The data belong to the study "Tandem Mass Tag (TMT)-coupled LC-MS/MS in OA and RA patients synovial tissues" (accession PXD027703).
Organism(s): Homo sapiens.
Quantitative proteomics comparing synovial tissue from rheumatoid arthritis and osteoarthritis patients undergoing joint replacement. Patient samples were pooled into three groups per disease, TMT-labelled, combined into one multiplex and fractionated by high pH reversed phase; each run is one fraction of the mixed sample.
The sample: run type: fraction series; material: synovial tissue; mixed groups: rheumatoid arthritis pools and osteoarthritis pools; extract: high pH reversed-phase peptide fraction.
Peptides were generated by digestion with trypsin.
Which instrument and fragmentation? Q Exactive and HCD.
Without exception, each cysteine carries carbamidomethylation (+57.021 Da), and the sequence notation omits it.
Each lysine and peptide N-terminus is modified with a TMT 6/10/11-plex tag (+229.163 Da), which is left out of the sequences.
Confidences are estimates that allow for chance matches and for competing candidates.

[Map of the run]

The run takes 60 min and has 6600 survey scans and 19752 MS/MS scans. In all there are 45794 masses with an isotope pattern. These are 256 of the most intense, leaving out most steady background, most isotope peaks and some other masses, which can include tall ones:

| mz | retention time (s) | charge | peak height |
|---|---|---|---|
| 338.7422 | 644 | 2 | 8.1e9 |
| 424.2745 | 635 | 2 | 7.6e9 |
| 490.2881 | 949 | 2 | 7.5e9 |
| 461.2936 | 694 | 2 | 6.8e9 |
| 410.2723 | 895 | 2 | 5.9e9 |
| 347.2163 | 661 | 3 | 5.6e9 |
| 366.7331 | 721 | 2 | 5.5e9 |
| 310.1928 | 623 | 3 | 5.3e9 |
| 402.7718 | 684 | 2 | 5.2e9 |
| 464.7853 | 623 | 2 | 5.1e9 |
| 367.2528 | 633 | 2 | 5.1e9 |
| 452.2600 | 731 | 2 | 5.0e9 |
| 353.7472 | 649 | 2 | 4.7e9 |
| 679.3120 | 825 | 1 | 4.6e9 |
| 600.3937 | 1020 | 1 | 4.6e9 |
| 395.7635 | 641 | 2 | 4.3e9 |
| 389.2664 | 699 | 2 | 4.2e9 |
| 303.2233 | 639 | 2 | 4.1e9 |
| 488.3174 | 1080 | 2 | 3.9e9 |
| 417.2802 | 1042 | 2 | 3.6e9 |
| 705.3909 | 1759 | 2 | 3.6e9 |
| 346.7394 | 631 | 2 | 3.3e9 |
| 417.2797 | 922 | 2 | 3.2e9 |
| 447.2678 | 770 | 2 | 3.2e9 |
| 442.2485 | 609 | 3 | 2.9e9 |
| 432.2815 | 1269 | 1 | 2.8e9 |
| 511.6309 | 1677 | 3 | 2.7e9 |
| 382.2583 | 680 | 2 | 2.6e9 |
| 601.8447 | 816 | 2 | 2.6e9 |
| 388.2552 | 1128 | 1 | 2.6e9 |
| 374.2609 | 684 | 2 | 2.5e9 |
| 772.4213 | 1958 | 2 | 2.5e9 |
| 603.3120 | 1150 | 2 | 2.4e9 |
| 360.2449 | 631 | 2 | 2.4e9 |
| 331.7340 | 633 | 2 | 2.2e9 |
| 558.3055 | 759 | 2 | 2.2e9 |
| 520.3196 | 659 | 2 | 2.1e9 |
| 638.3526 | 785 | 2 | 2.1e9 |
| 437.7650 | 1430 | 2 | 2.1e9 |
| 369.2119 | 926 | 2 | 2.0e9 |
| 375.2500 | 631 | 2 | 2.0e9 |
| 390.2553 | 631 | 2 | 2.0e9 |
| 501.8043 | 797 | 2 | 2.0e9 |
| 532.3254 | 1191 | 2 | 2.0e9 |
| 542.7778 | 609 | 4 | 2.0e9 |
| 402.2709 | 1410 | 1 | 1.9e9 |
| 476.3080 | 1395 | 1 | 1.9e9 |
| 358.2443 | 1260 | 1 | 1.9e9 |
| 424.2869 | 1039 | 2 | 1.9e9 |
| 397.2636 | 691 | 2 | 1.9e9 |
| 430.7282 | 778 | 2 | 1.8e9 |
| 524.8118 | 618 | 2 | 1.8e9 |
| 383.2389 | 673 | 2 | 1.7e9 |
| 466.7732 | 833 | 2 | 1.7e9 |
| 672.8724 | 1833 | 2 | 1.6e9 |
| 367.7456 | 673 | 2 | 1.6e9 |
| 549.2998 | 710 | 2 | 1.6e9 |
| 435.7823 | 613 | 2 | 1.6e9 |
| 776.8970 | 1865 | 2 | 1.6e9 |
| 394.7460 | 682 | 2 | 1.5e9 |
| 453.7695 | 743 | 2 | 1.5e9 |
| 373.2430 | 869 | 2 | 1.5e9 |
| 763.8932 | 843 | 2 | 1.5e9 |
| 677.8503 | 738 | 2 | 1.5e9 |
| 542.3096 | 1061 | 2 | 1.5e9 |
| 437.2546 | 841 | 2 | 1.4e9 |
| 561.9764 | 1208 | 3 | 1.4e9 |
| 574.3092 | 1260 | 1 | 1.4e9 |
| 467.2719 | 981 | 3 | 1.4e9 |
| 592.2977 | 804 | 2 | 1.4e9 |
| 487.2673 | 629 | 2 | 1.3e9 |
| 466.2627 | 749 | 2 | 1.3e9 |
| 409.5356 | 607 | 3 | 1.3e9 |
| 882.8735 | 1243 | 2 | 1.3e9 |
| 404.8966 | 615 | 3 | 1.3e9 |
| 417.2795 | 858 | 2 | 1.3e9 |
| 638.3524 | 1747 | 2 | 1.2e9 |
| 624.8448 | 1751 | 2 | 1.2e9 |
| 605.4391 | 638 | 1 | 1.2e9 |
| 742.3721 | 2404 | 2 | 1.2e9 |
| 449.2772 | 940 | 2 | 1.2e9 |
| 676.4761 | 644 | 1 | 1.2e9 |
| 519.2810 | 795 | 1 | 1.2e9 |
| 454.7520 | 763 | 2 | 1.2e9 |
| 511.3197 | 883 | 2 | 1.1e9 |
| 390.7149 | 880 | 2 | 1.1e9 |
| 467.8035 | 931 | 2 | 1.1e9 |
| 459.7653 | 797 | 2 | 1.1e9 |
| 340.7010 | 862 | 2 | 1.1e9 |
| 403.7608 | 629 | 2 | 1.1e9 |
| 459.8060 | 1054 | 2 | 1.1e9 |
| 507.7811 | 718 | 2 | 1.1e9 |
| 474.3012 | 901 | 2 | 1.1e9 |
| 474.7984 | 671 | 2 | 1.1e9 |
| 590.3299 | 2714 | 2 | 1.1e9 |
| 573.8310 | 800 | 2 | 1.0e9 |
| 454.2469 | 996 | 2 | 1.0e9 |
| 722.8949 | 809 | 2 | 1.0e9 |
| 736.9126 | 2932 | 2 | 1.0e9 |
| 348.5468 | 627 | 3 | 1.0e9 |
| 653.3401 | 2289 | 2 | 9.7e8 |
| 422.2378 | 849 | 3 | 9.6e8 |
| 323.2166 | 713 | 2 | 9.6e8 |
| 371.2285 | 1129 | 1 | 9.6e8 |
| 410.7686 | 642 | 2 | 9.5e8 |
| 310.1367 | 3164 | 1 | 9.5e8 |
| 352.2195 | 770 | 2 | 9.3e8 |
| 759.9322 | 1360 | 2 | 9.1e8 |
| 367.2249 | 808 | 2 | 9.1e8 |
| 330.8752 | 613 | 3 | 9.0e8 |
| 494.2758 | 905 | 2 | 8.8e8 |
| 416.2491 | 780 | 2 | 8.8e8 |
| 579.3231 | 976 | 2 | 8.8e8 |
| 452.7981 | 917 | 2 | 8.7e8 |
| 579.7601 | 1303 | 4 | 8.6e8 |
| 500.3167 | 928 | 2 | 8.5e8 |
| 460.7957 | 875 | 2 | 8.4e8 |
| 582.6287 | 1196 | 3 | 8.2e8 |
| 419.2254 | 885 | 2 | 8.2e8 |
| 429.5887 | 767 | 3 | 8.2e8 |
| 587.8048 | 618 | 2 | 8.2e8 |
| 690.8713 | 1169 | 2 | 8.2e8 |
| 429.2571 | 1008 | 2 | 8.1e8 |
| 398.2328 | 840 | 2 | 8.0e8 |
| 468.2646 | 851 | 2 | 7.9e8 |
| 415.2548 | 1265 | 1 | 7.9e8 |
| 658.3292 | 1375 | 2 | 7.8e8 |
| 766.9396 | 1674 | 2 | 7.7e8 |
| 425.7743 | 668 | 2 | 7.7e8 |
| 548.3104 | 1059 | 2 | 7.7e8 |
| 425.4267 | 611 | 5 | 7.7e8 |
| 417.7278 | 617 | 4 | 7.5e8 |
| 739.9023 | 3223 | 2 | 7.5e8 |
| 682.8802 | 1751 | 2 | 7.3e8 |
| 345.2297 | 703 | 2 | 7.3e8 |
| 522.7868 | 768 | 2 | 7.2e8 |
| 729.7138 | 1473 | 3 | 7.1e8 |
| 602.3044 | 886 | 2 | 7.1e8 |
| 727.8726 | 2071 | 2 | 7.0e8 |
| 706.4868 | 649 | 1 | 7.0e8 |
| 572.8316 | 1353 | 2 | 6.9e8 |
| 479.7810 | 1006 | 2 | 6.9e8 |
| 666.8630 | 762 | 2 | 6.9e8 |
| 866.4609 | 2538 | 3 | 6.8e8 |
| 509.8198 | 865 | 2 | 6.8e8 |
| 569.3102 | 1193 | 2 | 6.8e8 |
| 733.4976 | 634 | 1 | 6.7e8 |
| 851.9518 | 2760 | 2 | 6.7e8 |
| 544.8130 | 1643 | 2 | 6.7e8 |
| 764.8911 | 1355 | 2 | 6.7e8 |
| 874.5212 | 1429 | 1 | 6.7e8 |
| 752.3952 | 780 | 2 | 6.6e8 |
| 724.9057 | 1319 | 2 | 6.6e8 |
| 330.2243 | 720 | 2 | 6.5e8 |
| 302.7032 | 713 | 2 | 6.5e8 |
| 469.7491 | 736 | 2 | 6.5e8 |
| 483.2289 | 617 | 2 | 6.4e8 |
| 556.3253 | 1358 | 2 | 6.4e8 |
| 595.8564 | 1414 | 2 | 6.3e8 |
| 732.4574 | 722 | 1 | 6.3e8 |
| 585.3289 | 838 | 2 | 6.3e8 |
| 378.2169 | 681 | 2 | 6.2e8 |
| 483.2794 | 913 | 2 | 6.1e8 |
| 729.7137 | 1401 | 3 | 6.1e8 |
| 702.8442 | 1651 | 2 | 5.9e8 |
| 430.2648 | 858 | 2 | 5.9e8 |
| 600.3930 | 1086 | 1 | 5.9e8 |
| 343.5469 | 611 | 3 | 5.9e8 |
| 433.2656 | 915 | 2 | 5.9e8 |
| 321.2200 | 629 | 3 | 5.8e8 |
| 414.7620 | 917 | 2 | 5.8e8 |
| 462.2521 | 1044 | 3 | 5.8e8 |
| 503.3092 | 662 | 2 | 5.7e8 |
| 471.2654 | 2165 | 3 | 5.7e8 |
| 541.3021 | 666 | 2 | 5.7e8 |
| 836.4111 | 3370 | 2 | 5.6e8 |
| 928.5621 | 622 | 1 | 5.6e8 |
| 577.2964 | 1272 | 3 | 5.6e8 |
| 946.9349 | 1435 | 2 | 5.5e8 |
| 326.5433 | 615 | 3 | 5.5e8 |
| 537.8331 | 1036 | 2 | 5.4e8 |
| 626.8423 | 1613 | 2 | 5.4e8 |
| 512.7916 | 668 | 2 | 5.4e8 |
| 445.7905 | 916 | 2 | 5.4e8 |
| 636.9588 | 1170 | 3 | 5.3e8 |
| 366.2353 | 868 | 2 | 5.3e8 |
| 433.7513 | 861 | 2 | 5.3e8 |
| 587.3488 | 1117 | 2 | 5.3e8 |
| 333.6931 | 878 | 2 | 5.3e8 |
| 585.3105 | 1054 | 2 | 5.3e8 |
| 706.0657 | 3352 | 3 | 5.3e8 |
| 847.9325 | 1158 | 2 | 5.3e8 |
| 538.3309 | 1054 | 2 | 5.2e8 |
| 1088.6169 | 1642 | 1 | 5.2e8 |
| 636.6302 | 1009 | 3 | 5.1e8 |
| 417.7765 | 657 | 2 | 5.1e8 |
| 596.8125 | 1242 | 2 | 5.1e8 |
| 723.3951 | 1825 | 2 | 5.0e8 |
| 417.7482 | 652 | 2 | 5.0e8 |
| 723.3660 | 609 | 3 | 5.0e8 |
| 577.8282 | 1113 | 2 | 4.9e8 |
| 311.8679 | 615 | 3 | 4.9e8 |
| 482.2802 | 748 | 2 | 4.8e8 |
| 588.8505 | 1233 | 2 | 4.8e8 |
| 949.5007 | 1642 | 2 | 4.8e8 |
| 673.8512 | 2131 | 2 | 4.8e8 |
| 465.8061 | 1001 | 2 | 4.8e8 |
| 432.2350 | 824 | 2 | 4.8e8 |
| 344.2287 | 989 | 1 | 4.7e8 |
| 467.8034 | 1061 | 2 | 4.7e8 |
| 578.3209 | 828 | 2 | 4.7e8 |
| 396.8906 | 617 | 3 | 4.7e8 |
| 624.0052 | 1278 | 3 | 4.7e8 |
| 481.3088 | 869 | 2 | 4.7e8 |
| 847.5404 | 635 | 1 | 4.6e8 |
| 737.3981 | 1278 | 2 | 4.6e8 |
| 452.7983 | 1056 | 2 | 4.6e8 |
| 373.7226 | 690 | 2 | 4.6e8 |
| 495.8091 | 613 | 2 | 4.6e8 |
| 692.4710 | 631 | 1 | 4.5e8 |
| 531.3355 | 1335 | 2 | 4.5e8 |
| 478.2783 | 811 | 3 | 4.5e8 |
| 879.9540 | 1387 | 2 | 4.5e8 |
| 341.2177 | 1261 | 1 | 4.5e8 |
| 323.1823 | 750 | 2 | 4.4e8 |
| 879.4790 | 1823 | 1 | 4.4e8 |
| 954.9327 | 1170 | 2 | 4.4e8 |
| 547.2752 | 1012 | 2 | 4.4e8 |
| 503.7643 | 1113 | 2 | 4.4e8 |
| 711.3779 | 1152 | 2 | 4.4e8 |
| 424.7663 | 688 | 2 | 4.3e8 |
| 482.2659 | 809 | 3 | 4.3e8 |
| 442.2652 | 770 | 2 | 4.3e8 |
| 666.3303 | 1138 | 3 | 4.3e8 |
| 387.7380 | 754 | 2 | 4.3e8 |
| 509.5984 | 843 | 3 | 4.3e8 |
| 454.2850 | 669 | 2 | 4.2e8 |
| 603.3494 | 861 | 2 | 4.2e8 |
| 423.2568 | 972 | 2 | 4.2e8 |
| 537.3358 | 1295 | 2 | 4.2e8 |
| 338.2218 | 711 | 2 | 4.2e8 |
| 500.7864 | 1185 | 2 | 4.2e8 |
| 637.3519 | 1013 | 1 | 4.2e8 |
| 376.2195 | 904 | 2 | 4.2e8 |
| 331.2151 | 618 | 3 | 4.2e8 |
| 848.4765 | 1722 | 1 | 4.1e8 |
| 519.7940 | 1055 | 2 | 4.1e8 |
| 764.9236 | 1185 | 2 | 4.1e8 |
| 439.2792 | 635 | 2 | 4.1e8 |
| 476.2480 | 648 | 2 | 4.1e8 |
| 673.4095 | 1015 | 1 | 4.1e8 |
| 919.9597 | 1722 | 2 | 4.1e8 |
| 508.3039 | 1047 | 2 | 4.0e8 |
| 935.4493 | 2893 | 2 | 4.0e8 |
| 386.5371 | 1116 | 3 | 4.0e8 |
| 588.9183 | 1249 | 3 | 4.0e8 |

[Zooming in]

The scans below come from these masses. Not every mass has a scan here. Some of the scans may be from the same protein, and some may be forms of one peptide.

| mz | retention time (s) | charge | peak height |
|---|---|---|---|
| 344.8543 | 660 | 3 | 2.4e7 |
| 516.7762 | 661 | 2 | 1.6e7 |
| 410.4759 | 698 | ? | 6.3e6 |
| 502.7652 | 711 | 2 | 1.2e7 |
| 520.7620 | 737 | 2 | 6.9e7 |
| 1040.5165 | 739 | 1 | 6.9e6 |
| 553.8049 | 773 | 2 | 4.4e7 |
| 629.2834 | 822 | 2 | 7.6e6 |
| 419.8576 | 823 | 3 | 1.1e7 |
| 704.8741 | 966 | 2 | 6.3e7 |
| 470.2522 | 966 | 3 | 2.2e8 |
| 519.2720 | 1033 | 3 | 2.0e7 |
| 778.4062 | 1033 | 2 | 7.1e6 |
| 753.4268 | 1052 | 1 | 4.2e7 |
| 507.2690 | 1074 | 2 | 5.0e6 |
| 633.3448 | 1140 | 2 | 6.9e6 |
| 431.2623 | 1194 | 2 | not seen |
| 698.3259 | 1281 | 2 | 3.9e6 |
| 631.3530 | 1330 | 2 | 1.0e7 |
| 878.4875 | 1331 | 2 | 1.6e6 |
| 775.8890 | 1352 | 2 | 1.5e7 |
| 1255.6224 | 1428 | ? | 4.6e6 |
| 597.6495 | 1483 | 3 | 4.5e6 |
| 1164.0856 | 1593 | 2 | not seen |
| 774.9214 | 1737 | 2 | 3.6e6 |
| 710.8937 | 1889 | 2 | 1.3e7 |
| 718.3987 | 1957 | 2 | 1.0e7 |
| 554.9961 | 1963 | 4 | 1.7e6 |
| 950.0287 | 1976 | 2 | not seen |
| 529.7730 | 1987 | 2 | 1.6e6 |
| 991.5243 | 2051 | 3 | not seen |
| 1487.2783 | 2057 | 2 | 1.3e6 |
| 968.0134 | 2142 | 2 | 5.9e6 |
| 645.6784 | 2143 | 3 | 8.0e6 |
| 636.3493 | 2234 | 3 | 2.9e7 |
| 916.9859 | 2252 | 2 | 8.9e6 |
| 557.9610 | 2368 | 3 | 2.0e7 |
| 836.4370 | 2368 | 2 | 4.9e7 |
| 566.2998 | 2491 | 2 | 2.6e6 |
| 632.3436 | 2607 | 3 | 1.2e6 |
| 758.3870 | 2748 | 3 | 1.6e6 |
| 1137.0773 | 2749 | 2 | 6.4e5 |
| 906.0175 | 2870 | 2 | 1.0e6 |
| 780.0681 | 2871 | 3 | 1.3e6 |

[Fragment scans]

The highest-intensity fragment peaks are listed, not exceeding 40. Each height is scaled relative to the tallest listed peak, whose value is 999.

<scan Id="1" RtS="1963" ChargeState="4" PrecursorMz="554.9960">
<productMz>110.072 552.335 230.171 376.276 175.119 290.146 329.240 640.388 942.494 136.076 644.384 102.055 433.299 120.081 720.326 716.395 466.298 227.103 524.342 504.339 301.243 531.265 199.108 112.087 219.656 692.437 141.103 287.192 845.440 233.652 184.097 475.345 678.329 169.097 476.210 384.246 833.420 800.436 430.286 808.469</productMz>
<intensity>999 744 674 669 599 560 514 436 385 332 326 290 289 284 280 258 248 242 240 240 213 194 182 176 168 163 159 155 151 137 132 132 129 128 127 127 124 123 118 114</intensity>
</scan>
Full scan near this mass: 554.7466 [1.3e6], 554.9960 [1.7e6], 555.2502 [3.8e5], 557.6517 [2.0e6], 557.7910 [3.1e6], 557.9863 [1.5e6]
Explained peaks: no assignments
First choice: unknown

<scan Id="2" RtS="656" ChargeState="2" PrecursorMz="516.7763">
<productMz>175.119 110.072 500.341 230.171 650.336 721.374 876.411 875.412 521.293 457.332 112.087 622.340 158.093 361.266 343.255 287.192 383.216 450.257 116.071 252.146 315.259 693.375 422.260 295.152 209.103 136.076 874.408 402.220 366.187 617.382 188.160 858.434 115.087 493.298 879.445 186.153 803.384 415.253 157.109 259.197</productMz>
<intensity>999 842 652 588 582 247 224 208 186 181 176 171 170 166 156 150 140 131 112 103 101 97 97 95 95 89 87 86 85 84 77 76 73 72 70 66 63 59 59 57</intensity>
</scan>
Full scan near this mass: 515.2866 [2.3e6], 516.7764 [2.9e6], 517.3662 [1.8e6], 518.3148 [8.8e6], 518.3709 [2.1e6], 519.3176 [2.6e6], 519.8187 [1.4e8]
Explained peaks:
175.119 → y1
383.216 → y3
287.192 → b1
450.257 → b2
521.293 → b3
650.336 → b4
721.374 → b5
858.434 → b6
157.109 → y1-18
158.093 → y1-17
295.152 → y2-17
366.187 → y3-17
259.197 → a1
422.260 → a2
493.298 → a3
622.340 → a4
693.375 → a5
209.103 → internal AH
110.072 → immonium H
112.087 → immonium R-17
136.076 → immonium Y
230.171 → cleaved tag
First choice: GYAEAHR (confidence 99%)
From: Glutathione hydrolase 5 proenzyme (GGT5, P36269)

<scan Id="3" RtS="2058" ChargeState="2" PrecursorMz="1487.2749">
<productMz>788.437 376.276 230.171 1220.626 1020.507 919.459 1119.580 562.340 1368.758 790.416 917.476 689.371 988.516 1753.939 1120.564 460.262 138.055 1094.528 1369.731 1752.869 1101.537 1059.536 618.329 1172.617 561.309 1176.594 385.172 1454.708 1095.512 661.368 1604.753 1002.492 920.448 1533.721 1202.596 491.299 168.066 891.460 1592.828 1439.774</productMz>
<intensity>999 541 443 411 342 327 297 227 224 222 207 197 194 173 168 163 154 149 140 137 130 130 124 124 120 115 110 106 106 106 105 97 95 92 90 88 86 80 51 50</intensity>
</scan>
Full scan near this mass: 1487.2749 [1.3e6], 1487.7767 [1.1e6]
Explained peaks:
376.276 → y1
491.299 → y2
562.340 → y3
788.437 → y5
917.476 → y6
988.516 → y7
1368.758 → y11
460.262 → b2
561.309 → b3
618.329 → b4
689.371 → b5
790.416 → b6
919.459 → b7
1020.507 → b8
1119.580 → b9
1220.626 → b10
1002.492 → b8-18
1202.596 → b10-18
661.368 → a5
891.460 → a7
385.172 → internal PSEA
230.171 → cleaved tag
First choice: TETGATETVTPSEAPVLAAEPEADK picked at isotope +1 (confidence 99%)
From: Thioredoxin domain-containing protein 5 (TXNDC5, Q8NBS9)

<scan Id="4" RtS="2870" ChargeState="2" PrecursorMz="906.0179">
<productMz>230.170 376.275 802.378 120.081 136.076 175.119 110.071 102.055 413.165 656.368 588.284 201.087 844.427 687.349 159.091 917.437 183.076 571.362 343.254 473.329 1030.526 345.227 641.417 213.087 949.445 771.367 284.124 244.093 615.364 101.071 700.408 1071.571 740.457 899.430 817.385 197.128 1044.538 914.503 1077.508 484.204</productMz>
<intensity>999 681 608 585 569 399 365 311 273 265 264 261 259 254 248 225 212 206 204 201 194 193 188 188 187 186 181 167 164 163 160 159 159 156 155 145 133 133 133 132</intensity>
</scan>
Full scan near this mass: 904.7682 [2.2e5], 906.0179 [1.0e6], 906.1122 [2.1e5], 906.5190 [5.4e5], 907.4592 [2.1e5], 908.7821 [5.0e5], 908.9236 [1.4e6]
Explained peaks:
376.275 → y1
740.457 → y4
343.254 → b1
571.362 → b3
700.408 → b4
1071.571 → b7
102.055 → immonium E
110.071 → immonium H
230.170 → cleaved tag
First choice: ILDEIEEHNIK (confidence 99%)
From: Septin-2 (SEPTIN2, Q15019)

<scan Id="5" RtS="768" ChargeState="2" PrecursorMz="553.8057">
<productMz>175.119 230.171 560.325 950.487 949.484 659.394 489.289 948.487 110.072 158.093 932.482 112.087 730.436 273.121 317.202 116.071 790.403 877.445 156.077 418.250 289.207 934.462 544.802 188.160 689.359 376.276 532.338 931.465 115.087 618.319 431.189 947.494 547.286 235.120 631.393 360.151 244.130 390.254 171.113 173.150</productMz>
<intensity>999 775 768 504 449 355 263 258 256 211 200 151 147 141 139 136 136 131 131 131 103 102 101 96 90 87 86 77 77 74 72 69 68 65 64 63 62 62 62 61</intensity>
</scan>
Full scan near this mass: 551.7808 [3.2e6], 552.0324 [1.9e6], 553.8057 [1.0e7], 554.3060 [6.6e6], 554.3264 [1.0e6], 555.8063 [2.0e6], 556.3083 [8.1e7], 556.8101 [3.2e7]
Explained peaks:
175.119 → y1
547.286 → y5
618.319 → y6
689.359 → y7
790.403 → y8
317.202 → b1
418.250 → b2
489.289 → b3
560.325 → b4
659.394 → b5
730.436 → b6
932.482 → b8
158.093 → y1-17
273.121 → y2-17
360.151 → y3-17
431.189 → y4-17
289.207 → a1
390.254 → a2
544.802 → p-18^2
171.113 → internal AV
244.130 → internal TAA
112.087 → immonium R-17
230.171 → cleaved tag
First choice: STAAVASDR (confidence 99%)
From: Tubulointerstitial nephritis antigen-like (TINAGL1, Q9GZM7)

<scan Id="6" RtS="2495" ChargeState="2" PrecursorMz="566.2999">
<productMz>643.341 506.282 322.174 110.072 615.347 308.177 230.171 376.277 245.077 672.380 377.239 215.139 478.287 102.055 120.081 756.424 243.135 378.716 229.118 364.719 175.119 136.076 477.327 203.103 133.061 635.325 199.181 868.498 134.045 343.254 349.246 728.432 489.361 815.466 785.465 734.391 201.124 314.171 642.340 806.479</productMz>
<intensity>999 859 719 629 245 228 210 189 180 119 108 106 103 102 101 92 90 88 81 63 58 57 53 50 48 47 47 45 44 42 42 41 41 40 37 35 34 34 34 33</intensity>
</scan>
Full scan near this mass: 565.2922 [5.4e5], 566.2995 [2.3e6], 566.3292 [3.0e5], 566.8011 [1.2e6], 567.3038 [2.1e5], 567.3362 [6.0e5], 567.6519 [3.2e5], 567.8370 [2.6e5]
Explained peaks:
134.045 → y1
377.239 → b1
506.282 → b2
643.341 → b3
756.424 → b4
378.716 → b4^2
245.077 → y2-18
349.246 → a1
478.287 → a2
615.347 → a3
728.432 → a4
215.139 → internal LE-28
243.135 → internal LE
102.055 → immonium E
110.072 → immonium H
120.081 → immonium F
230.171 → cleaved tag
First choice: FEHLLED (confidence 90%)
From: Protein kinase C delta type (PRKCD, Q05655)

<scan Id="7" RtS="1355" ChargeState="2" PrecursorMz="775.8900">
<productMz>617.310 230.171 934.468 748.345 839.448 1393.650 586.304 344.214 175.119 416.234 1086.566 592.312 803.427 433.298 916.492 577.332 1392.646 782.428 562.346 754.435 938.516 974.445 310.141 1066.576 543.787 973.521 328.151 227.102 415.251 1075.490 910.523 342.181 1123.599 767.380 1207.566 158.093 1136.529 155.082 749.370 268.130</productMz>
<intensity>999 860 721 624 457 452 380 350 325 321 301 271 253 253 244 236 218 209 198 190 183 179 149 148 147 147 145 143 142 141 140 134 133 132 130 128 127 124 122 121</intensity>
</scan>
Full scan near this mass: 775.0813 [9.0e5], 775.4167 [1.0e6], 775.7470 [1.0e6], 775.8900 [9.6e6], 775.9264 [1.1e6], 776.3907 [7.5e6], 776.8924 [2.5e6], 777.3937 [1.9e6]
Explained peaks:
175.119 → y1
577.332 → y5
803.427 → y7
934.468 → y8
1136.529 → y10
1207.566 → y11
344.214 → b1
415.251 → b2
617.310 → b4
748.345 → b5
974.445 → b7
1075.490 → b8
158.093 → y1-17
767.380 → p-17^2
227.102 → internal PE
310.141 → internal PET-18
328.151 → internal PET
230.171 → cleaved tag
First choice: NASDMPETITSR (confidence 99%)
From: Signal peptide peptidase (HM13, Q8TCT9)

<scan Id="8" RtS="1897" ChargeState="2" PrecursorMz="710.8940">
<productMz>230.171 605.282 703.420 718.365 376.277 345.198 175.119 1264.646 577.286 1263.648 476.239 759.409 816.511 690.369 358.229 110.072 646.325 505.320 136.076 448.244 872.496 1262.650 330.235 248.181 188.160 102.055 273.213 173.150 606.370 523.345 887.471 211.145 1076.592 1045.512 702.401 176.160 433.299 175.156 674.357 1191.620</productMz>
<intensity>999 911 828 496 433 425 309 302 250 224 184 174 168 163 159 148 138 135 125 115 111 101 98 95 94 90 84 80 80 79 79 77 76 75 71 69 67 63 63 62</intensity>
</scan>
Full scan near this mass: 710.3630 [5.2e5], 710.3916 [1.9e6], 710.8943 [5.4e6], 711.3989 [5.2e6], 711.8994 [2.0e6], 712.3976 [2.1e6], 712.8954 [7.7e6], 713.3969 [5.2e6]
Explained peaks:
376.277 → y1
505.320 → y2
606.370 → y3
703.420 → y4
816.511 → y5
1076.592 → y7
345.198 → b1
476.239 → b2
605.282 → b3
718.365 → b4
1045.512 → b7
448.244 → a2
577.286 → a3
690.369 → a4
211.145 → internal LP
102.055 → immonium E
230.171 → cleaved tag
First choice: DMELPTEK (confidence 99%)
From: Microtubule-associated protein 4 (MAP4, P27816)

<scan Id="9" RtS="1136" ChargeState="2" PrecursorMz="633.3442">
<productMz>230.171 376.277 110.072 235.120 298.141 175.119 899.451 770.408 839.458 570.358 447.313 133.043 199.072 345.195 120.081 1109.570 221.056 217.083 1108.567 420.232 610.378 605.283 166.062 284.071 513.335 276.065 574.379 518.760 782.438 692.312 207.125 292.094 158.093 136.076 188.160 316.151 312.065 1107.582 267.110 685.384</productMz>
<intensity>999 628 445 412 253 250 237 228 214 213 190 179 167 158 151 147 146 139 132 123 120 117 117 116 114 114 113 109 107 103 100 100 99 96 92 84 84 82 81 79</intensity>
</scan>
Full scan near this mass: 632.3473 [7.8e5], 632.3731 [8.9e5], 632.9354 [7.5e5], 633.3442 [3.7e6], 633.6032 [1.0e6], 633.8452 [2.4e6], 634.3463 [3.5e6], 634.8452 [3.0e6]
Explained peaks:
376.277 → y1
574.379 → y3
345.195 → b1
605.283 → b3
692.312 → b4
230.171 → cleaved tag
First choice: DMESPTK (confidence 95%)
From: Microtubule-associated protein 4 (MAP4, P27816)

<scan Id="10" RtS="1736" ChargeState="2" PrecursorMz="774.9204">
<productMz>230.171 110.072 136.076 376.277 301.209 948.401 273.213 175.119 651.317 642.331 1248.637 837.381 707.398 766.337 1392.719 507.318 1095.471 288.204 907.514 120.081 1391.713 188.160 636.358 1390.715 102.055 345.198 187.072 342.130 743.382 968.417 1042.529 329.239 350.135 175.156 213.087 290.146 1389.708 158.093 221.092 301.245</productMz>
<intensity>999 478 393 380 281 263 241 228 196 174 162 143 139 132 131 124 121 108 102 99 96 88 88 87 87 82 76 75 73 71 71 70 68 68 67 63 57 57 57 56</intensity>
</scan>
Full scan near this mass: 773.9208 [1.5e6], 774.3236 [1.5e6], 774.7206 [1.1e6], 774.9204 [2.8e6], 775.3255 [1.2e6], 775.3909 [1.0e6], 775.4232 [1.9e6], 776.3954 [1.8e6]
Explained peaks:
376.277 → y1
507.318 → y2
636.358 → y3
707.398 → y4
907.514 → y6
1248.637 → y9
301.209 → b1
642.331 → b4
743.382 → b5
1042.529 → b8
273.213 → a1
342.130 → internal PED
102.055 → immonium E
230.171 → cleaved tag
First choice: APEDTVAEMK (confidence 99%)
From: Microtubule-associated protein 1A (MAP1A, P78559)

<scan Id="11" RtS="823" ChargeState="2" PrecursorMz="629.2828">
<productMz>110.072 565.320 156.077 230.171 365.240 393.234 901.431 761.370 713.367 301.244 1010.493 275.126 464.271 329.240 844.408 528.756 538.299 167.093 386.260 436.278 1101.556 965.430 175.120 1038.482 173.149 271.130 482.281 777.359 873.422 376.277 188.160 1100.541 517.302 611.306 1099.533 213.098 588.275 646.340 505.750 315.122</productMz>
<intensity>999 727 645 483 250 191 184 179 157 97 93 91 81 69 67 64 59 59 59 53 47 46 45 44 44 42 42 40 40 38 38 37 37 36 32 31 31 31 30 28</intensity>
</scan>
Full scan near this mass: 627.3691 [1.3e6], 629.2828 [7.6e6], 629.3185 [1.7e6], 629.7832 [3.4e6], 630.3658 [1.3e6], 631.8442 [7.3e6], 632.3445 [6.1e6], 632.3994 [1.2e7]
Explained peaks:
156.077 → y1
329.240 → b1
386.260 → b2
517.302 → b3
646.340 → b4
761.370 → b5
965.430 → b7
275.126 → y2-18
844.408 → b6-64
901.431 → b7-64
301.244 → a1
110.072 → immonium H
230.171 → cleaved tag
First choice: VGMEDM(+15.99)GHH (confidence 99%)
From: Tubulointerstitial nephritis antigen-like (TINAGL1, Q9GZM7)

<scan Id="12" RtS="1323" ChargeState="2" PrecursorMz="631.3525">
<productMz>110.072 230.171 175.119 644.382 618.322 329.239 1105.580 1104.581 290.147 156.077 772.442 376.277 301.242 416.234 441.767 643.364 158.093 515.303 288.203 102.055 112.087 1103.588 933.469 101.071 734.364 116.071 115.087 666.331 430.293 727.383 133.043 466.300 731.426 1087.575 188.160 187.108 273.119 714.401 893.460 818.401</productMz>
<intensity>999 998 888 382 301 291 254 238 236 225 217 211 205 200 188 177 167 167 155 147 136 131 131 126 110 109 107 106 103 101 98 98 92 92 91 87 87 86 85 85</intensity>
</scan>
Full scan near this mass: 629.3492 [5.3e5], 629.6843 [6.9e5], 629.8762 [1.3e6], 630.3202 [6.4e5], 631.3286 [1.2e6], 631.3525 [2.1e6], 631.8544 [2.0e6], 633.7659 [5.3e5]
Explained peaks:
175.119 → y1
290.147 → y2
618.322 → y5
933.469 → y8
329.239 → b1
644.382 → b4
772.442 → b5
158.093 → y1-17
273.119 → y2-17
301.242 → a1
101.071 → immonium Q
112.087 → immonium R-17
230.171 → cleaved tag
First choice: VTVDQVTDR (confidence 99%)
From: NHL repeat-containing protein 2 (NHLRC2, Q8NBF2)

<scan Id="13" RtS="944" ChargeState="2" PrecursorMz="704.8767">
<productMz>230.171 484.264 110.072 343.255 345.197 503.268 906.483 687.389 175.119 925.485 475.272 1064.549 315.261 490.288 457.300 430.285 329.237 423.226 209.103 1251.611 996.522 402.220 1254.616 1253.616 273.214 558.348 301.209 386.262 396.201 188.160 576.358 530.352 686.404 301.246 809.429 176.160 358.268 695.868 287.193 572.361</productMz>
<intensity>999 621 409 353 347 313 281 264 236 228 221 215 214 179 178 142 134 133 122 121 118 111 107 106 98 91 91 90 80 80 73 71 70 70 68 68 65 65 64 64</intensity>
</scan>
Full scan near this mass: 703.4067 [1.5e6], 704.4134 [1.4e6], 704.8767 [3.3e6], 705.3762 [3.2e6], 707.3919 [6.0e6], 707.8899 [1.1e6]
Explained peaks:
175.119 → y1
484.264 → y4
809.429 → y7
906.483 → y8
1064.549 → y10
345.197 → b1
402.220 → b2
503.268 → b3
925.485 → b7
996.522 → b8
396.201 → y3-17
475.272 → a3
695.868 → p-18^2
209.103 → internal AH
423.226 → internal PPID
110.072 → immonium H
230.171 → cleaved tag
First choice: DGTPPIDAHTR (confidence 99%)
From: Transforming growth factor-beta-induced protein ig-h3 (TGFBI, Q15582)

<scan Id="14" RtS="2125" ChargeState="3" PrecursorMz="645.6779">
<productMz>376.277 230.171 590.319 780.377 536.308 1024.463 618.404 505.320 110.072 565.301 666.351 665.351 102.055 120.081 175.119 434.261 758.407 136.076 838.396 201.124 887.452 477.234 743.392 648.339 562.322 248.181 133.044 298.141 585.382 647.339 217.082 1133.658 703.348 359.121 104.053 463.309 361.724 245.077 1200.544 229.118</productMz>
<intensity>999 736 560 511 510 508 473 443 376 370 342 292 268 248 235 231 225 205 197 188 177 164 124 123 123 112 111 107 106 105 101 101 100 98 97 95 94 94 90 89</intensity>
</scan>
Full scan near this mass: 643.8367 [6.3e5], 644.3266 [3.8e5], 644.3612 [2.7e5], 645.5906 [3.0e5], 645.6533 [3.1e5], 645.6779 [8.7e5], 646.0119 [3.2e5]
Explained peaks:
376.277 → y1
505.320 → y2
618.404 → y3
477.234 → b2
590.319 → b3
758.407 → b5
887.452 → b6
1200.544 → b9-18
562.322 → a3
298.141 → internal PAE
102.055 → immonium E
133.044 → immonium C(cam)
230.171 → cleaved tag
First choice: CSLPAEEDSVLEK (confidence 99%)
From: Microtubule-associated protein 4 (MAP4, P27816)

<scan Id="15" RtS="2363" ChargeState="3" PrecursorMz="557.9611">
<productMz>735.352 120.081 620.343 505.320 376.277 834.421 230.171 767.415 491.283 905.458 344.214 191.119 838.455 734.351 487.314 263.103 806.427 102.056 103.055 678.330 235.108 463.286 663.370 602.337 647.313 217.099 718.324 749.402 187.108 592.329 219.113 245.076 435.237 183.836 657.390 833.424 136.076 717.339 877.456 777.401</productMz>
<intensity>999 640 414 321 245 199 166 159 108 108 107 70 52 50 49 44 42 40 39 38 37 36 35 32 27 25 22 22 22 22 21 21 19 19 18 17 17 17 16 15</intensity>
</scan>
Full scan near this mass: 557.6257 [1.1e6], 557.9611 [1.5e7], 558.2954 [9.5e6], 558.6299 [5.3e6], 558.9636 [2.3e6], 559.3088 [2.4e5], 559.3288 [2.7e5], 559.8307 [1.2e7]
Explained peaks:
376.277 → y1
505.320 → y2
620.343 → y3
767.415 → y4
838.455 → y5
344.214 → b1
491.283 → b2
735.352 → b4
834.421 → b5
905.458 → b6
487.314 → y2-18
602.337 → y3-18
749.402 → y4-18
717.339 → b4-18
718.324 → b4-17
463.286 → a2
592.329 → a3
806.427 → a5
191.119 → internal AF-28
219.113 → internal AF
235.108 → internal FD-28
245.076 → internal ED
263.103 → internal FD
102.056 → immonium E
120.081 → immonium F
230.171 → cleaved tag
First choice: NFEDVAFDEK (confidence 99%)
From: Protein disulfide-isomerase (P4HB, P07237)

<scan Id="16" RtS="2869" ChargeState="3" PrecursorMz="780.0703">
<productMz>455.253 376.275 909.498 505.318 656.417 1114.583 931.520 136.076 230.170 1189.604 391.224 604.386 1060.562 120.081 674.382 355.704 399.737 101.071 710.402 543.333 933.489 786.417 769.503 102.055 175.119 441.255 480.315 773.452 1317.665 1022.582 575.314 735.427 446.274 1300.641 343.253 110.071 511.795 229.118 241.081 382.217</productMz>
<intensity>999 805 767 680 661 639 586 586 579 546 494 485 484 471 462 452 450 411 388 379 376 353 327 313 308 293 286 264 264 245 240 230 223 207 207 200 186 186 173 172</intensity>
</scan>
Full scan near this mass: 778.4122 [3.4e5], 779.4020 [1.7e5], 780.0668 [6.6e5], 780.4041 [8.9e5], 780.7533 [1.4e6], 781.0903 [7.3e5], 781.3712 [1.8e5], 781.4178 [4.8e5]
Explained peaks:
376.275 → y1
505.318 → y2
604.386 → y3
735.427 → y4
543.333 → b3
656.417 → b4
769.503 → b5
1114.583 → b8
102.055 → immonium E
230.170 → cleaved tag
First choice: DVVLIDDDVECTMVEK (confidence 99%)
From: Protein kinase C delta type (PRKCD, Q05655)
Probably mixed in: LHTEAQIQEEGTVVELTGR, 3+, precursor 780.42. Ions: y1 175.119, y4 446.274, b2 480.315, y5 575.314, y6 674.382, b4 710.402, y7 773.452, b6 909.498, y9 931.520, b7 1022.582, y10 1060.562, y11 1189.604, y12 1317.665

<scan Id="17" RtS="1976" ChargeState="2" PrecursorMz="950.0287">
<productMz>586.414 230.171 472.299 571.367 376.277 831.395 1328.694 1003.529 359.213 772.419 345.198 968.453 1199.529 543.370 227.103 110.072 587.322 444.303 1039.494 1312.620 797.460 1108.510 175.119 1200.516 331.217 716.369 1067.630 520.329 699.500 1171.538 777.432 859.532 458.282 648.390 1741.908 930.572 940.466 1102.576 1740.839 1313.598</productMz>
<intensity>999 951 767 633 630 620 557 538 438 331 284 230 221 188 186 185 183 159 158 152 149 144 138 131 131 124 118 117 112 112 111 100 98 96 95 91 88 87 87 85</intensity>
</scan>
Explained peaks:
376.277 → y1
520.329 → y3
648.390 → y4
777.432 → y5
1003.529 → y7
1328.694 → y10
359.213 → b1
472.299 → b2
571.367 → b3
797.460 → b5
331.217 → a1
444.303 → a2
543.370 → a3
227.103 → internal PE
230.171 → cleaved tag
First choice: ELVPEVPEEQGSK (confidence 99%)
From: Microtubule-associated protein 1A (MAP1A, P78559)

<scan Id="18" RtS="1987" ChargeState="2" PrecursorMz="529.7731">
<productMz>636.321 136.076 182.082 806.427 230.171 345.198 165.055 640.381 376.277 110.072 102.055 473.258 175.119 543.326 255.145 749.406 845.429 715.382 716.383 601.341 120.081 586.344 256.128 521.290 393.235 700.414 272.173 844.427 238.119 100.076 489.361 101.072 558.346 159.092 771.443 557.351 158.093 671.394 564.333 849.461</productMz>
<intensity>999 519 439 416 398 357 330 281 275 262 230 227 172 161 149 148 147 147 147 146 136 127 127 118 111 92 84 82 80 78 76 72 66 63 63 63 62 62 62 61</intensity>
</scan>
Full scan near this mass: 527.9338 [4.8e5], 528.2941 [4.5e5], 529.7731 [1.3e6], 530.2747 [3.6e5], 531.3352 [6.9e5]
Explained peaks:
182.082 → y1
393.235 → b1
521.290 → b2
636.321 → b3
749.406 → b4
806.427 → b5
101.072 → immonium Q
136.076 → immonium Y
230.171 → cleaved tag
First choice: YQDLGAY (confidence 99%)
From: NADH dehydrogenase [ubiquinone] 1 beta subcomplex subunit 10 (NDUFB10, O96000)

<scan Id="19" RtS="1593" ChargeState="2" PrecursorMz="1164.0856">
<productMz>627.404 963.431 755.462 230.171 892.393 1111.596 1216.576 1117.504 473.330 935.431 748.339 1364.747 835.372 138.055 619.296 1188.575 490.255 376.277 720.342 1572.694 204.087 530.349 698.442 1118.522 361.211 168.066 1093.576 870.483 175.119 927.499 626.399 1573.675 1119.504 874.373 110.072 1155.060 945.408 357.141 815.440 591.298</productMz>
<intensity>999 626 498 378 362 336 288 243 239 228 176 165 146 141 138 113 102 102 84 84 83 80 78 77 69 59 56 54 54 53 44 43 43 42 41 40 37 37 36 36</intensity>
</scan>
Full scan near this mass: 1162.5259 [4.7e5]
Explained peaks:
376.277 → y1
473.330 → y2
530.349 → y3
627.404 → y4
698.442 → y5
755.462 → y6
870.483 → y7
1111.596 → y10
1364.747 → y13
361.211 → b1
490.255 → b2
619.296 → b3
748.339 → b4
835.372 → b5
892.393 → b6
963.431 → b7
1117.504 → b9
1216.576 → b10
1572.694 → b14
1093.576 → y10-18
874.373 → b6-18
591.298 → a3
720.342 → a4
935.431 → a7
1188.575 → a10
357.141 → internal PSGN(+0.98)
230.171 → cleaved tag
First choice: MEEESGAPGVPSGN(+0.98)GAPGPK (confidence 99%)
From: Heterogeneous nuclear ribonucleoprotein M (HNRNPM, P52272)

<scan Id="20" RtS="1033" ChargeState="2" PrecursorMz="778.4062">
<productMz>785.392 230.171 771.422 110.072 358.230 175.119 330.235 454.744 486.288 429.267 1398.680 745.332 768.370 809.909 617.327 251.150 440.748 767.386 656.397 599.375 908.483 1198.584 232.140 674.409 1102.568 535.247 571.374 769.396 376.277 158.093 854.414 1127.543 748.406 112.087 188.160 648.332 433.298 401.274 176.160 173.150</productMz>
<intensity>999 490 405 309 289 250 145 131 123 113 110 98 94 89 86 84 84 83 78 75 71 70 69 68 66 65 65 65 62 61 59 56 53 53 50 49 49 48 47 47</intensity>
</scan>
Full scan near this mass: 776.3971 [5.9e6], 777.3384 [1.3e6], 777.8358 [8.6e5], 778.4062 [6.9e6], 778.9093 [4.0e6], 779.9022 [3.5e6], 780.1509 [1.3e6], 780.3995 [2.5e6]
Explained peaks:
175.119 → y1
535.247 → y5
648.332 → y6
785.392 → y7
1127.543 → y11
1198.584 → y12
358.230 → b1
429.267 → b2
486.288 → b3
599.375 → b4
656.397 → b5
771.422 → b6
908.483 → b7
454.744 → b7^2
158.093 → y1-17
767.386 → y7-18
768.370 → y7-17
330.235 → a1
401.274 → a2
571.374 → a4
769.396 → p-18^2
251.150 → internal HL
110.072 → immonium H
112.087 → immonium R-17
230.171 → cleaved tag
First choice: QAGLGN(+0.98)HLSGSER (confidence 99%)
From: Transforming growth factor-beta-induced protein ig-h3 (TGFBI, Q15582)

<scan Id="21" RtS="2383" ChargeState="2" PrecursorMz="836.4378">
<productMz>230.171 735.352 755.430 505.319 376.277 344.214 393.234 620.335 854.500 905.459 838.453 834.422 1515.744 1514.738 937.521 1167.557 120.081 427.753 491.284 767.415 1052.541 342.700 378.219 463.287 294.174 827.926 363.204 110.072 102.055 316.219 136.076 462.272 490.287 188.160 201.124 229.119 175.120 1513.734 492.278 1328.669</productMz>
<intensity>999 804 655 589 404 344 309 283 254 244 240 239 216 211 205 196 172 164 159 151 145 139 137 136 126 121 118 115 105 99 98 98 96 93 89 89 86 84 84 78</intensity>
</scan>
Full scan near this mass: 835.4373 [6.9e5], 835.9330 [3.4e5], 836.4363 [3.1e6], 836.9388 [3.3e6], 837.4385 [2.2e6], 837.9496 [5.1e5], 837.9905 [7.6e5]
The same neutral mass as scan 15, in a different charge state and at about the same time. Shared peaks include scan 15's b2, b4, b5, b6, y1, y2, y4 and y5.
Explained peaks:
376.277 → y1
505.319 → y2
767.415 → y4
838.453 → y5
937.521 → y6
1328.669 → y9
344.214 → b1
491.284 → b2
735.352 → b4
834.422 → b5
905.459 → b6
1167.557 → b8
316.219 → a1
463.287 → a2
827.926 → p-17^2
102.055 → immonium E
120.081 → immonium F
230.171 → cleaved tag
First choice: NFEDVAFDEK (confidence 99%)
From: Protein disulfide-isomerase (P4HB, P07237)

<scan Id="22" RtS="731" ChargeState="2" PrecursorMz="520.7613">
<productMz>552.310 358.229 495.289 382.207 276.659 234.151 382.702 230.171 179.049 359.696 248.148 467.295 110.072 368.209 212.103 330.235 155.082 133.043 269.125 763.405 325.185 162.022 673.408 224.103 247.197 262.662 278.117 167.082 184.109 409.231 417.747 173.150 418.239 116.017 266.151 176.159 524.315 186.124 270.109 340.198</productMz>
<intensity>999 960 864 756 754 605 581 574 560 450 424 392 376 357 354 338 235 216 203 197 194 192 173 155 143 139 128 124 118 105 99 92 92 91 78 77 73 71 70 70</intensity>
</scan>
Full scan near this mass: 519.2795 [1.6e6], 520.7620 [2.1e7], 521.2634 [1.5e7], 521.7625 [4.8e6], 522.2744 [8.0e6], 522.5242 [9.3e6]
Explained peaks:
179.049 → y1
278.117 → y2
358.229 → b1
495.289 → b2
552.310 → b3
325.185 → b4^2
763.405 → b5
382.207 → b5^2
330.235 → a1
467.295 → a2
524.315 → a3
155.082 → internal GP
184.109 → internal PN-28
212.103 → internal PN
269.125 → internal GPN
110.072 → immonium H
133.043 → immonium C(cam)
230.171 → cleaved tag
First choice: QHGPNVC (confidence 99%)
From: Transforming growth factor-beta-induced protein ig-h3 (TGFBI, Q15582)

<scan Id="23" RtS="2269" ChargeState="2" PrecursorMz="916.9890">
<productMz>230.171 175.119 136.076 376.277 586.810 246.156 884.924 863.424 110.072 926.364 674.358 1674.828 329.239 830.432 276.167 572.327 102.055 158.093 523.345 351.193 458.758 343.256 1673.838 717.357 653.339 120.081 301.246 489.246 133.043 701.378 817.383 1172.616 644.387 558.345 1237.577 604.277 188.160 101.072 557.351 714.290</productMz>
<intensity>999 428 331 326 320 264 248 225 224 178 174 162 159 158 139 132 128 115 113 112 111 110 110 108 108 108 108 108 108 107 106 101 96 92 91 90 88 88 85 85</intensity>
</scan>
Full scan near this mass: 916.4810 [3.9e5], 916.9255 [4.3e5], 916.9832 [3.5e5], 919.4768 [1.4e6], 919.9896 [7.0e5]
Explained peaks:
175.119 → y1
558.345 → b3
158.093 → y1-17
101.072 → immonium Q
102.055 → immonium E
230.171 → cleaved tag
First choice: TVQIEASTVEIEER (confidence 60%)
From: Septin-2 (SEPTIN2, Q15019), if the peptide is right

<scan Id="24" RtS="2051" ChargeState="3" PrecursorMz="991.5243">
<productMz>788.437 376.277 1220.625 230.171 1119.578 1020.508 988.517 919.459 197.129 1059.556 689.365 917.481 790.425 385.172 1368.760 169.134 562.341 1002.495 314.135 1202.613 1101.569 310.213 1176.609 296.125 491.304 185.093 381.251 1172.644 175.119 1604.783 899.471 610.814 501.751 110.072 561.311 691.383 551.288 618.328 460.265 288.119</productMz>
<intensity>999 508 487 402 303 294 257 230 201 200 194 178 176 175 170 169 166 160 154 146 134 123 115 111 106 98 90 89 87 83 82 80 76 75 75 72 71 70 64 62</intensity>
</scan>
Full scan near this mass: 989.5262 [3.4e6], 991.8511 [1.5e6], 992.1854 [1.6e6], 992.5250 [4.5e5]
Explained peaks:
376.277 → y1
491.304 → y2
562.341 → y3
691.383 → y4
788.437 → y5
917.481 → y6
988.517 → y7
1059.556 → y8
1172.644 → y9
1368.760 → y11
460.265 → b2
561.311 → b3
618.328 → b4
689.365 → b5
919.459 → b7
1020.508 → b8
1119.578 → b9
1220.625 → b10
1604.783 → b14
899.471 → y6-18
1002.495 → b8-18
1101.569 → b9-18
1202.613 → b10-18
169.134 → internal PV-28
185.093 → internal PS
197.129 → internal PV
288.119 → internal ETG
296.125 → internal PSE-18
310.213 → internal PVL
314.135 → internal PSE
381.251 → internal APVL
385.172 → internal PSEA
230.171 → cleaved tag
First choice: TETGATETVTPSEAPVLAAEPEADK (confidence 90%)
From: Thioredoxin domain-containing protein 5 (TXNDC5, Q8NBS9)

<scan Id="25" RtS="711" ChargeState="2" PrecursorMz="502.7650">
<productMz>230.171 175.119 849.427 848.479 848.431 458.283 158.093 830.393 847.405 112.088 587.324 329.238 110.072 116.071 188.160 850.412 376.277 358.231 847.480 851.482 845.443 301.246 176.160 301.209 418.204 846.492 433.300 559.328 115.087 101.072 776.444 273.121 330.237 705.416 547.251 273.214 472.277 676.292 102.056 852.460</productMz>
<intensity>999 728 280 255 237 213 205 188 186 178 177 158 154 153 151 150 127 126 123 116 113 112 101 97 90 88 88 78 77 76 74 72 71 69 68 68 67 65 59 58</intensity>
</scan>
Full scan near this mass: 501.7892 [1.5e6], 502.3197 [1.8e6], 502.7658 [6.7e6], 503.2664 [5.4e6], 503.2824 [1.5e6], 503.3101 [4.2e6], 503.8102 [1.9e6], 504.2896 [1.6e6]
Explained peaks:
175.119 → y1
418.204 → y4
547.251 → y5
676.292 → y6
329.238 → b1
458.283 → b2
587.324 → b3
158.093 → y1-17
301.246 → a1
559.328 → a3
102.056 → immonium E
112.088 → immonium R-17
230.171 → cleaved tag
First choice: VEEGGER (confidence 90%)
From: Electrogenic sodium bicarbonate cotransporter 4 (SLC4A5, Q9BY07)

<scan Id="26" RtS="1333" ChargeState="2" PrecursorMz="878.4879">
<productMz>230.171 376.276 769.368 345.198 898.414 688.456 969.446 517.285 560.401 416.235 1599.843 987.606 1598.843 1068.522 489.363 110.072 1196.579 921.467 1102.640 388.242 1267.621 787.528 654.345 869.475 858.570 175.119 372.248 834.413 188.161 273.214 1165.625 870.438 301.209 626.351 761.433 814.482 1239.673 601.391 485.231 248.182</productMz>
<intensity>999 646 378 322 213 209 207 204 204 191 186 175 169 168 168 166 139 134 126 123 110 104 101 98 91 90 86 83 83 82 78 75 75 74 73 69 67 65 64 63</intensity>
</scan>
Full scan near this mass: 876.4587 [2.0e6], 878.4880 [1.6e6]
Explained peaks:
376.276 → y1
489.363 → y2
560.401 → y3
688.456 → y4
787.528 → y5
858.570 → y6
987.606 → y7
1102.640 → y8
1239.673 → y9
345.198 → b1
416.235 → b2
517.285 → b3
654.345 → b4
769.368 → b5
898.414 → b6
969.446 → b7
485.231 → b7^2
1068.522 → b8
1196.579 → b9
1267.621 → b10
388.242 → a2
626.351 → a4
869.475 → p-18^2
110.072 → immonium H
230.171 → cleaved tag
First choice: DATHDEAVQALK (confidence 99%)
From: Beta-1-syntrophin (SNTB1, Q13884)

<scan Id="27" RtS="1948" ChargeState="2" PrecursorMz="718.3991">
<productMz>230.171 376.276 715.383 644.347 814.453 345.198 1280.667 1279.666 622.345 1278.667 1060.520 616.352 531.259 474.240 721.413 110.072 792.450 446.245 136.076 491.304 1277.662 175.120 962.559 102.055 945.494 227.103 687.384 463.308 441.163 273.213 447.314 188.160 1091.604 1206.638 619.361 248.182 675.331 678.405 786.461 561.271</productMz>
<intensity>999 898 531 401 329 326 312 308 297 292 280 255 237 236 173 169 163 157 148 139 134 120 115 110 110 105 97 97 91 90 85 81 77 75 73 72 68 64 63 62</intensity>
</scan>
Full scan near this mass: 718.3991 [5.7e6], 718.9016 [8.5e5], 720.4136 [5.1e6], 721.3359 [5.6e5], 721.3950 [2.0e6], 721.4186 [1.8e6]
Explained peaks:
376.276 → y1
491.304 → y2
622.345 → y3
721.413 → y4
792.450 → y5
962.559 → y7
1091.604 → y8
345.198 → b1
474.240 → b2
531.259 → b3
644.347 → b4
715.383 → b5
814.453 → b6
945.494 → b7
1060.520 → b8
446.245 → a2
616.352 → a4
786.461 → a6
102.055 → immonium E
230.171 → cleaved tag
First choice: DEGLAVMDK (confidence 99%)
From: Aspartyl/asparaginyl beta-hydroxylase (ASPH, Q12797)

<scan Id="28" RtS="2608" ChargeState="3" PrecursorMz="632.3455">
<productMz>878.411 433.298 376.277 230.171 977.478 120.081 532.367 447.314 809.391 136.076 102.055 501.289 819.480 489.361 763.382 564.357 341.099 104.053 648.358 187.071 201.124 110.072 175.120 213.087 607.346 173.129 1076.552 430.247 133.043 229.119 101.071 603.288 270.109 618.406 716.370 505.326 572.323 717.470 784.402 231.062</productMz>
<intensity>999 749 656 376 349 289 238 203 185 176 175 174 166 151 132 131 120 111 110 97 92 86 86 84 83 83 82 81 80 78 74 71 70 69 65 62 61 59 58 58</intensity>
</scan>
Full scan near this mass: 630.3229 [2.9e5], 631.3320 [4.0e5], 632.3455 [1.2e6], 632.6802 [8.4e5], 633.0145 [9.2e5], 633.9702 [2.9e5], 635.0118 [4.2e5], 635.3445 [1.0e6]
Explained peaks:
376.277 → y1
433.298 → y2
532.367 → y3
819.480 → y6
430.247 → b2
501.289 → b3
648.358 → b4
763.382 → b5
878.411 → b6
977.478 → b7
1076.552 → b8
173.129 → internal TV-28
187.071 → internal GE
201.124 → internal TV
231.062 → internal DD
102.055 → immonium E
120.081 → immonium F
230.171 → cleaved tag
First choice: AEAFDDVVGETVGK (confidence 99%)
From: Microtubule-associated protein 4 (MAP4, P27816)

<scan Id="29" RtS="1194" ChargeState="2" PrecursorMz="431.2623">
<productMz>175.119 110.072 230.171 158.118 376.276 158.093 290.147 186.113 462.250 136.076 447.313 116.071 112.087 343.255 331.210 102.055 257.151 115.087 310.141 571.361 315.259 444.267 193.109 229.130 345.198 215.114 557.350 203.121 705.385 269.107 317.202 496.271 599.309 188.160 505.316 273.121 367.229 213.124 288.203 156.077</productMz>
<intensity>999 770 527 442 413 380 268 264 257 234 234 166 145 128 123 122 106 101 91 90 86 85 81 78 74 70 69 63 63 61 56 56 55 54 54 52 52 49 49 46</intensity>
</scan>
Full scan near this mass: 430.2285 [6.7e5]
Explained peaks: no assignments
First choice: no confident match

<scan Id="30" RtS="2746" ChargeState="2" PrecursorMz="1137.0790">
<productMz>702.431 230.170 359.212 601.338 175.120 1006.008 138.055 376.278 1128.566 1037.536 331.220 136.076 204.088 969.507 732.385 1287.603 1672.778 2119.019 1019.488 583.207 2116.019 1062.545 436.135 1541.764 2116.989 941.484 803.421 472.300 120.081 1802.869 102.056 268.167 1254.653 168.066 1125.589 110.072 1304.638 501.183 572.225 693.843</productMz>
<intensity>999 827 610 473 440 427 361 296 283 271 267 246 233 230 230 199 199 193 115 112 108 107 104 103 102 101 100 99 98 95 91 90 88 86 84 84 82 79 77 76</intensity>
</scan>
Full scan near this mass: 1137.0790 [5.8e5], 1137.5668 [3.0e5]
Explained peaks:
969.507 → y9
1254.653 → y11
1541.764 → y14
359.212 → b1
472.300 → b2
601.338 → b3
732.385 → b4
803.421 → b5
1019.488 → b7
1304.638 → b9
941.484 → b15^2
1006.008 → b16^2
1062.545 → b17^2
1287.603 → b9-17
331.220 → a1
1128.566 → p-17^2
102.056 → immonium E
230.170 → cleaved tag
First choice: EIEMASEERPPAQALEIM (confidence 99%)
From: Microtubule-associated protein 4 (MAP4, P27816)

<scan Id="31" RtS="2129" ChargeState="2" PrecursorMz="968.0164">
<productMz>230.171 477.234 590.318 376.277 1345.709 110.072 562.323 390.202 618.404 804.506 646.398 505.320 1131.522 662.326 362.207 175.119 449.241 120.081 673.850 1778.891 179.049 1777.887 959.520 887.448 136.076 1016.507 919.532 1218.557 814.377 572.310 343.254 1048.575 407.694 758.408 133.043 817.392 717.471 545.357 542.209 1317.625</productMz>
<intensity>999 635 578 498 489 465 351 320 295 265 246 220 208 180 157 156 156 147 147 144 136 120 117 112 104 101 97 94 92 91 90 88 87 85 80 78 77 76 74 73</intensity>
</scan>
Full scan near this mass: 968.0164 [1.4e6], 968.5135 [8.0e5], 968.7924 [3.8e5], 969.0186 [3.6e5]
The same neutral mass as scan 14, at another charge and at about the same time. Shared peaks include scan 14's b2, b3, b5, b6, y1, y2 and y3.
Explained peaks:
376.277 → y1
505.320 → y2
618.404 → y3
717.471 → y4
804.506 → y5
919.532 → y6
1048.575 → y7
1345.709 → y10
390.202 → b1
477.234 → b2
590.318 → b3
758.408 → b5
887.448 → b6
1131.522 → b8
1218.557 → b9
1317.625 → b10
572.310 → b3-18
362.207 → a1
449.241 → a2
562.323 → a3
542.209 → internal PAEED
133.043 → immonium C(cam)
230.171 → cleaved tag
First choice: CSLPAEEDSVLEK (confidence 99%)
From: Microtubule-associated protein 4 (MAP4, P27816)

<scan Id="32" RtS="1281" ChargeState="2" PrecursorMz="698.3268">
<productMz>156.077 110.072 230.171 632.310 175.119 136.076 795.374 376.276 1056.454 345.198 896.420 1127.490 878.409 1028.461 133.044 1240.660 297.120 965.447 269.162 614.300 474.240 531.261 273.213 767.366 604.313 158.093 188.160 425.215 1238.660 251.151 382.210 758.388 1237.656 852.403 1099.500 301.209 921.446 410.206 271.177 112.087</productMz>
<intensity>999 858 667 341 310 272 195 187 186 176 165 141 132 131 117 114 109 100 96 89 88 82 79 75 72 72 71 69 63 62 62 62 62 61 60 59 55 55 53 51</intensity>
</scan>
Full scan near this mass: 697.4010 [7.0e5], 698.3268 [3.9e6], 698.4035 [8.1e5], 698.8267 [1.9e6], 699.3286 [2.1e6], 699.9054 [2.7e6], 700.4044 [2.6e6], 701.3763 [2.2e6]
Explained peaks:
156.077 → y1
269.162 → y2
345.198 → b1
474.240 → b2
531.261 → b3
632.310 → b4
795.374 → b5
896.420 → b6
1056.454 → b7
1127.490 → b8
251.151 → y2-18
614.300 → b4-18
878.409 → b6-18
604.313 → a4
1028.461 → a7
1099.500 → a8
110.072 → immonium H
133.044 → immonium C(cam)
136.076 → immonium Y
230.171 → cleaved tag
First choice: DEGTYTCALH (confidence 99%)
From: Thy-1 membrane glycoprotein (THY1, P04216)

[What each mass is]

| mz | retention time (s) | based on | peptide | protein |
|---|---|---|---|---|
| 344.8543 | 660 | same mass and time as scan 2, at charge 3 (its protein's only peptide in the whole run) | GYAEAHR | GGT5 (rests on one peptide) |
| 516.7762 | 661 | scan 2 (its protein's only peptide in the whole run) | GYAEAHR | GGT5 (rests on one peptide) |
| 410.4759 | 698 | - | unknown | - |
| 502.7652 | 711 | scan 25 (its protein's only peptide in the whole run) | VEEGGER | SLC4A5 (rests on one peptide) |
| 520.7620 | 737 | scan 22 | QHGPNVC | TGFBI |
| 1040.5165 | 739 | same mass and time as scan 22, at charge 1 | QHGPNVC | TGFBI |
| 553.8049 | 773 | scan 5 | STAAVASDR | TINAGL1 |
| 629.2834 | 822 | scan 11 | VGMEDM(+15.99)GHH | TINAGL1 |
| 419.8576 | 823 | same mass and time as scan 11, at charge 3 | VGMEDM(+15.99)GHH | TINAGL1 |
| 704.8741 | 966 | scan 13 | DGTPPIDAHTR | TGFBI |
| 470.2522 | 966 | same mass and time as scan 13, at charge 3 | DGTPPIDAHTR | TGFBI |
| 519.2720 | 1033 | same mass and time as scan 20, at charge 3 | QAGLGN(+0.98)HLSGSER | TGFBI |
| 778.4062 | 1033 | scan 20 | QAGLGN(+0.98)HLSGSER | TGFBI |
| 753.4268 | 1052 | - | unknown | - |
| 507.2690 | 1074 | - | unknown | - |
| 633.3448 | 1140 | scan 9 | DMESPTK | MAP4 |
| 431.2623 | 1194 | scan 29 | unknown | - |
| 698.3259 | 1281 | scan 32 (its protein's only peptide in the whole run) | DEGTYTCALH | THY1 (rests on one peptide) |
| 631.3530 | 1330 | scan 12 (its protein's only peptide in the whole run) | VTVDQVTDR | NHLRC2 (rests on one peptide) |
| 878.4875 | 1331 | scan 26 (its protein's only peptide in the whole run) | DATHDEAVQALK | SNTB1 (rests on one peptide) |
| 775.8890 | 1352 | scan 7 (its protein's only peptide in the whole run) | NASDMPETITSR | HM13 (rests on one peptide) |
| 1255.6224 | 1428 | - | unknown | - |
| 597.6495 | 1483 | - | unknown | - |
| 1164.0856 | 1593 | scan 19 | MEEESGAPGVPSGN(+0.98)GAPGPK | HNRNPM |
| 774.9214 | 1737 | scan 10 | APEDTVAEMK | MAP1A |
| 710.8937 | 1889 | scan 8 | DMELPTEK | MAP4 |
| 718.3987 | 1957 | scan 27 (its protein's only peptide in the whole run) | DEGLAVMDK | ASPH (rests on one peptide) |
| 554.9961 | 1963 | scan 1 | unknown | - |
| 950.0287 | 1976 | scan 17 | ELVPEVPEEQGSK | MAP1A |
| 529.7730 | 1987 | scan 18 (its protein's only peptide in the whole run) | YQDLGAY | NDUFB10 (rests on one peptide) |
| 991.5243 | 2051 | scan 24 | TETGATETVTPSEAPVLAAEPEADK | TXNDC5 |
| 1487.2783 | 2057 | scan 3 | TETGATETVTPSEAPVLAAEPEADK picked at isotope +1 | TXNDC5 |
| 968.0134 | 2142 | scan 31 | CSLPAEEDSVLEK | MAP4 |
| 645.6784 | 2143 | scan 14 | CSLPAEEDSVLEK | MAP4 |
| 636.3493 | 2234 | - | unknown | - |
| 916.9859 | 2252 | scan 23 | TVQIEASTVEIEER (uncertain) | SEPTIN2, if the peptide is right |
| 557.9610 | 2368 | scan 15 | NFEDVAFDEK | P4HB |
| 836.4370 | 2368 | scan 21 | NFEDVAFDEK | P4HB |
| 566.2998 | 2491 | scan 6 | FEHLLED | PRKCD |
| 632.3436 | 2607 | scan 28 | AEAFDDVVGETVGK | MAP4 |
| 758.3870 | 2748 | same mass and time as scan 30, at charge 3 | EIEMASEERPPAQALEIM | MAP4 |
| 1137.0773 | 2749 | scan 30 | EIEMASEERPPAQALEIM | MAP4 |
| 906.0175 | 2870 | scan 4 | ILDEIEEHNIK | SEPTIN2 |
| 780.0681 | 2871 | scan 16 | DVVLIDDDVECTMVEK | PRKCD |

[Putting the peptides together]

- Scans 5 and 11: 2 peptides of Tubulointerstitial nephritis antigen-like (TINAGL1, Q9GZM7). These scans cover residues 233-241 and 459-467 of its 467 residues.
- Scans 6 and 16: 2 peptides of Protein kinase C delta type (PRKCD, Q05655). These scans cover residues 383-398 and 670-676 of its 676 residues.
- Scans 8, 9, 14, 28, 30 and 31: 5 peptides of Microtubule-associated protein 4 (MAP4, P27816). These scans cover residues 31-44, 225-242, 277-283, 305-312 and 635-647 of its 1152 residues.
- Scans 10 and 17: 2 peptides of Microtubule-associated protein 1A (MAP1A, P78559). These scans cover residues 594-606 and 1510-1519 of its 2803 residues.
- Scans 13, 20 and 22: 3 peptides of Transforming growth factor-beta-induced protein ig-h3 (TGFBI, Q15582). These scans cover residues 43-49, 397-409 and 422-432 of its 683 residues.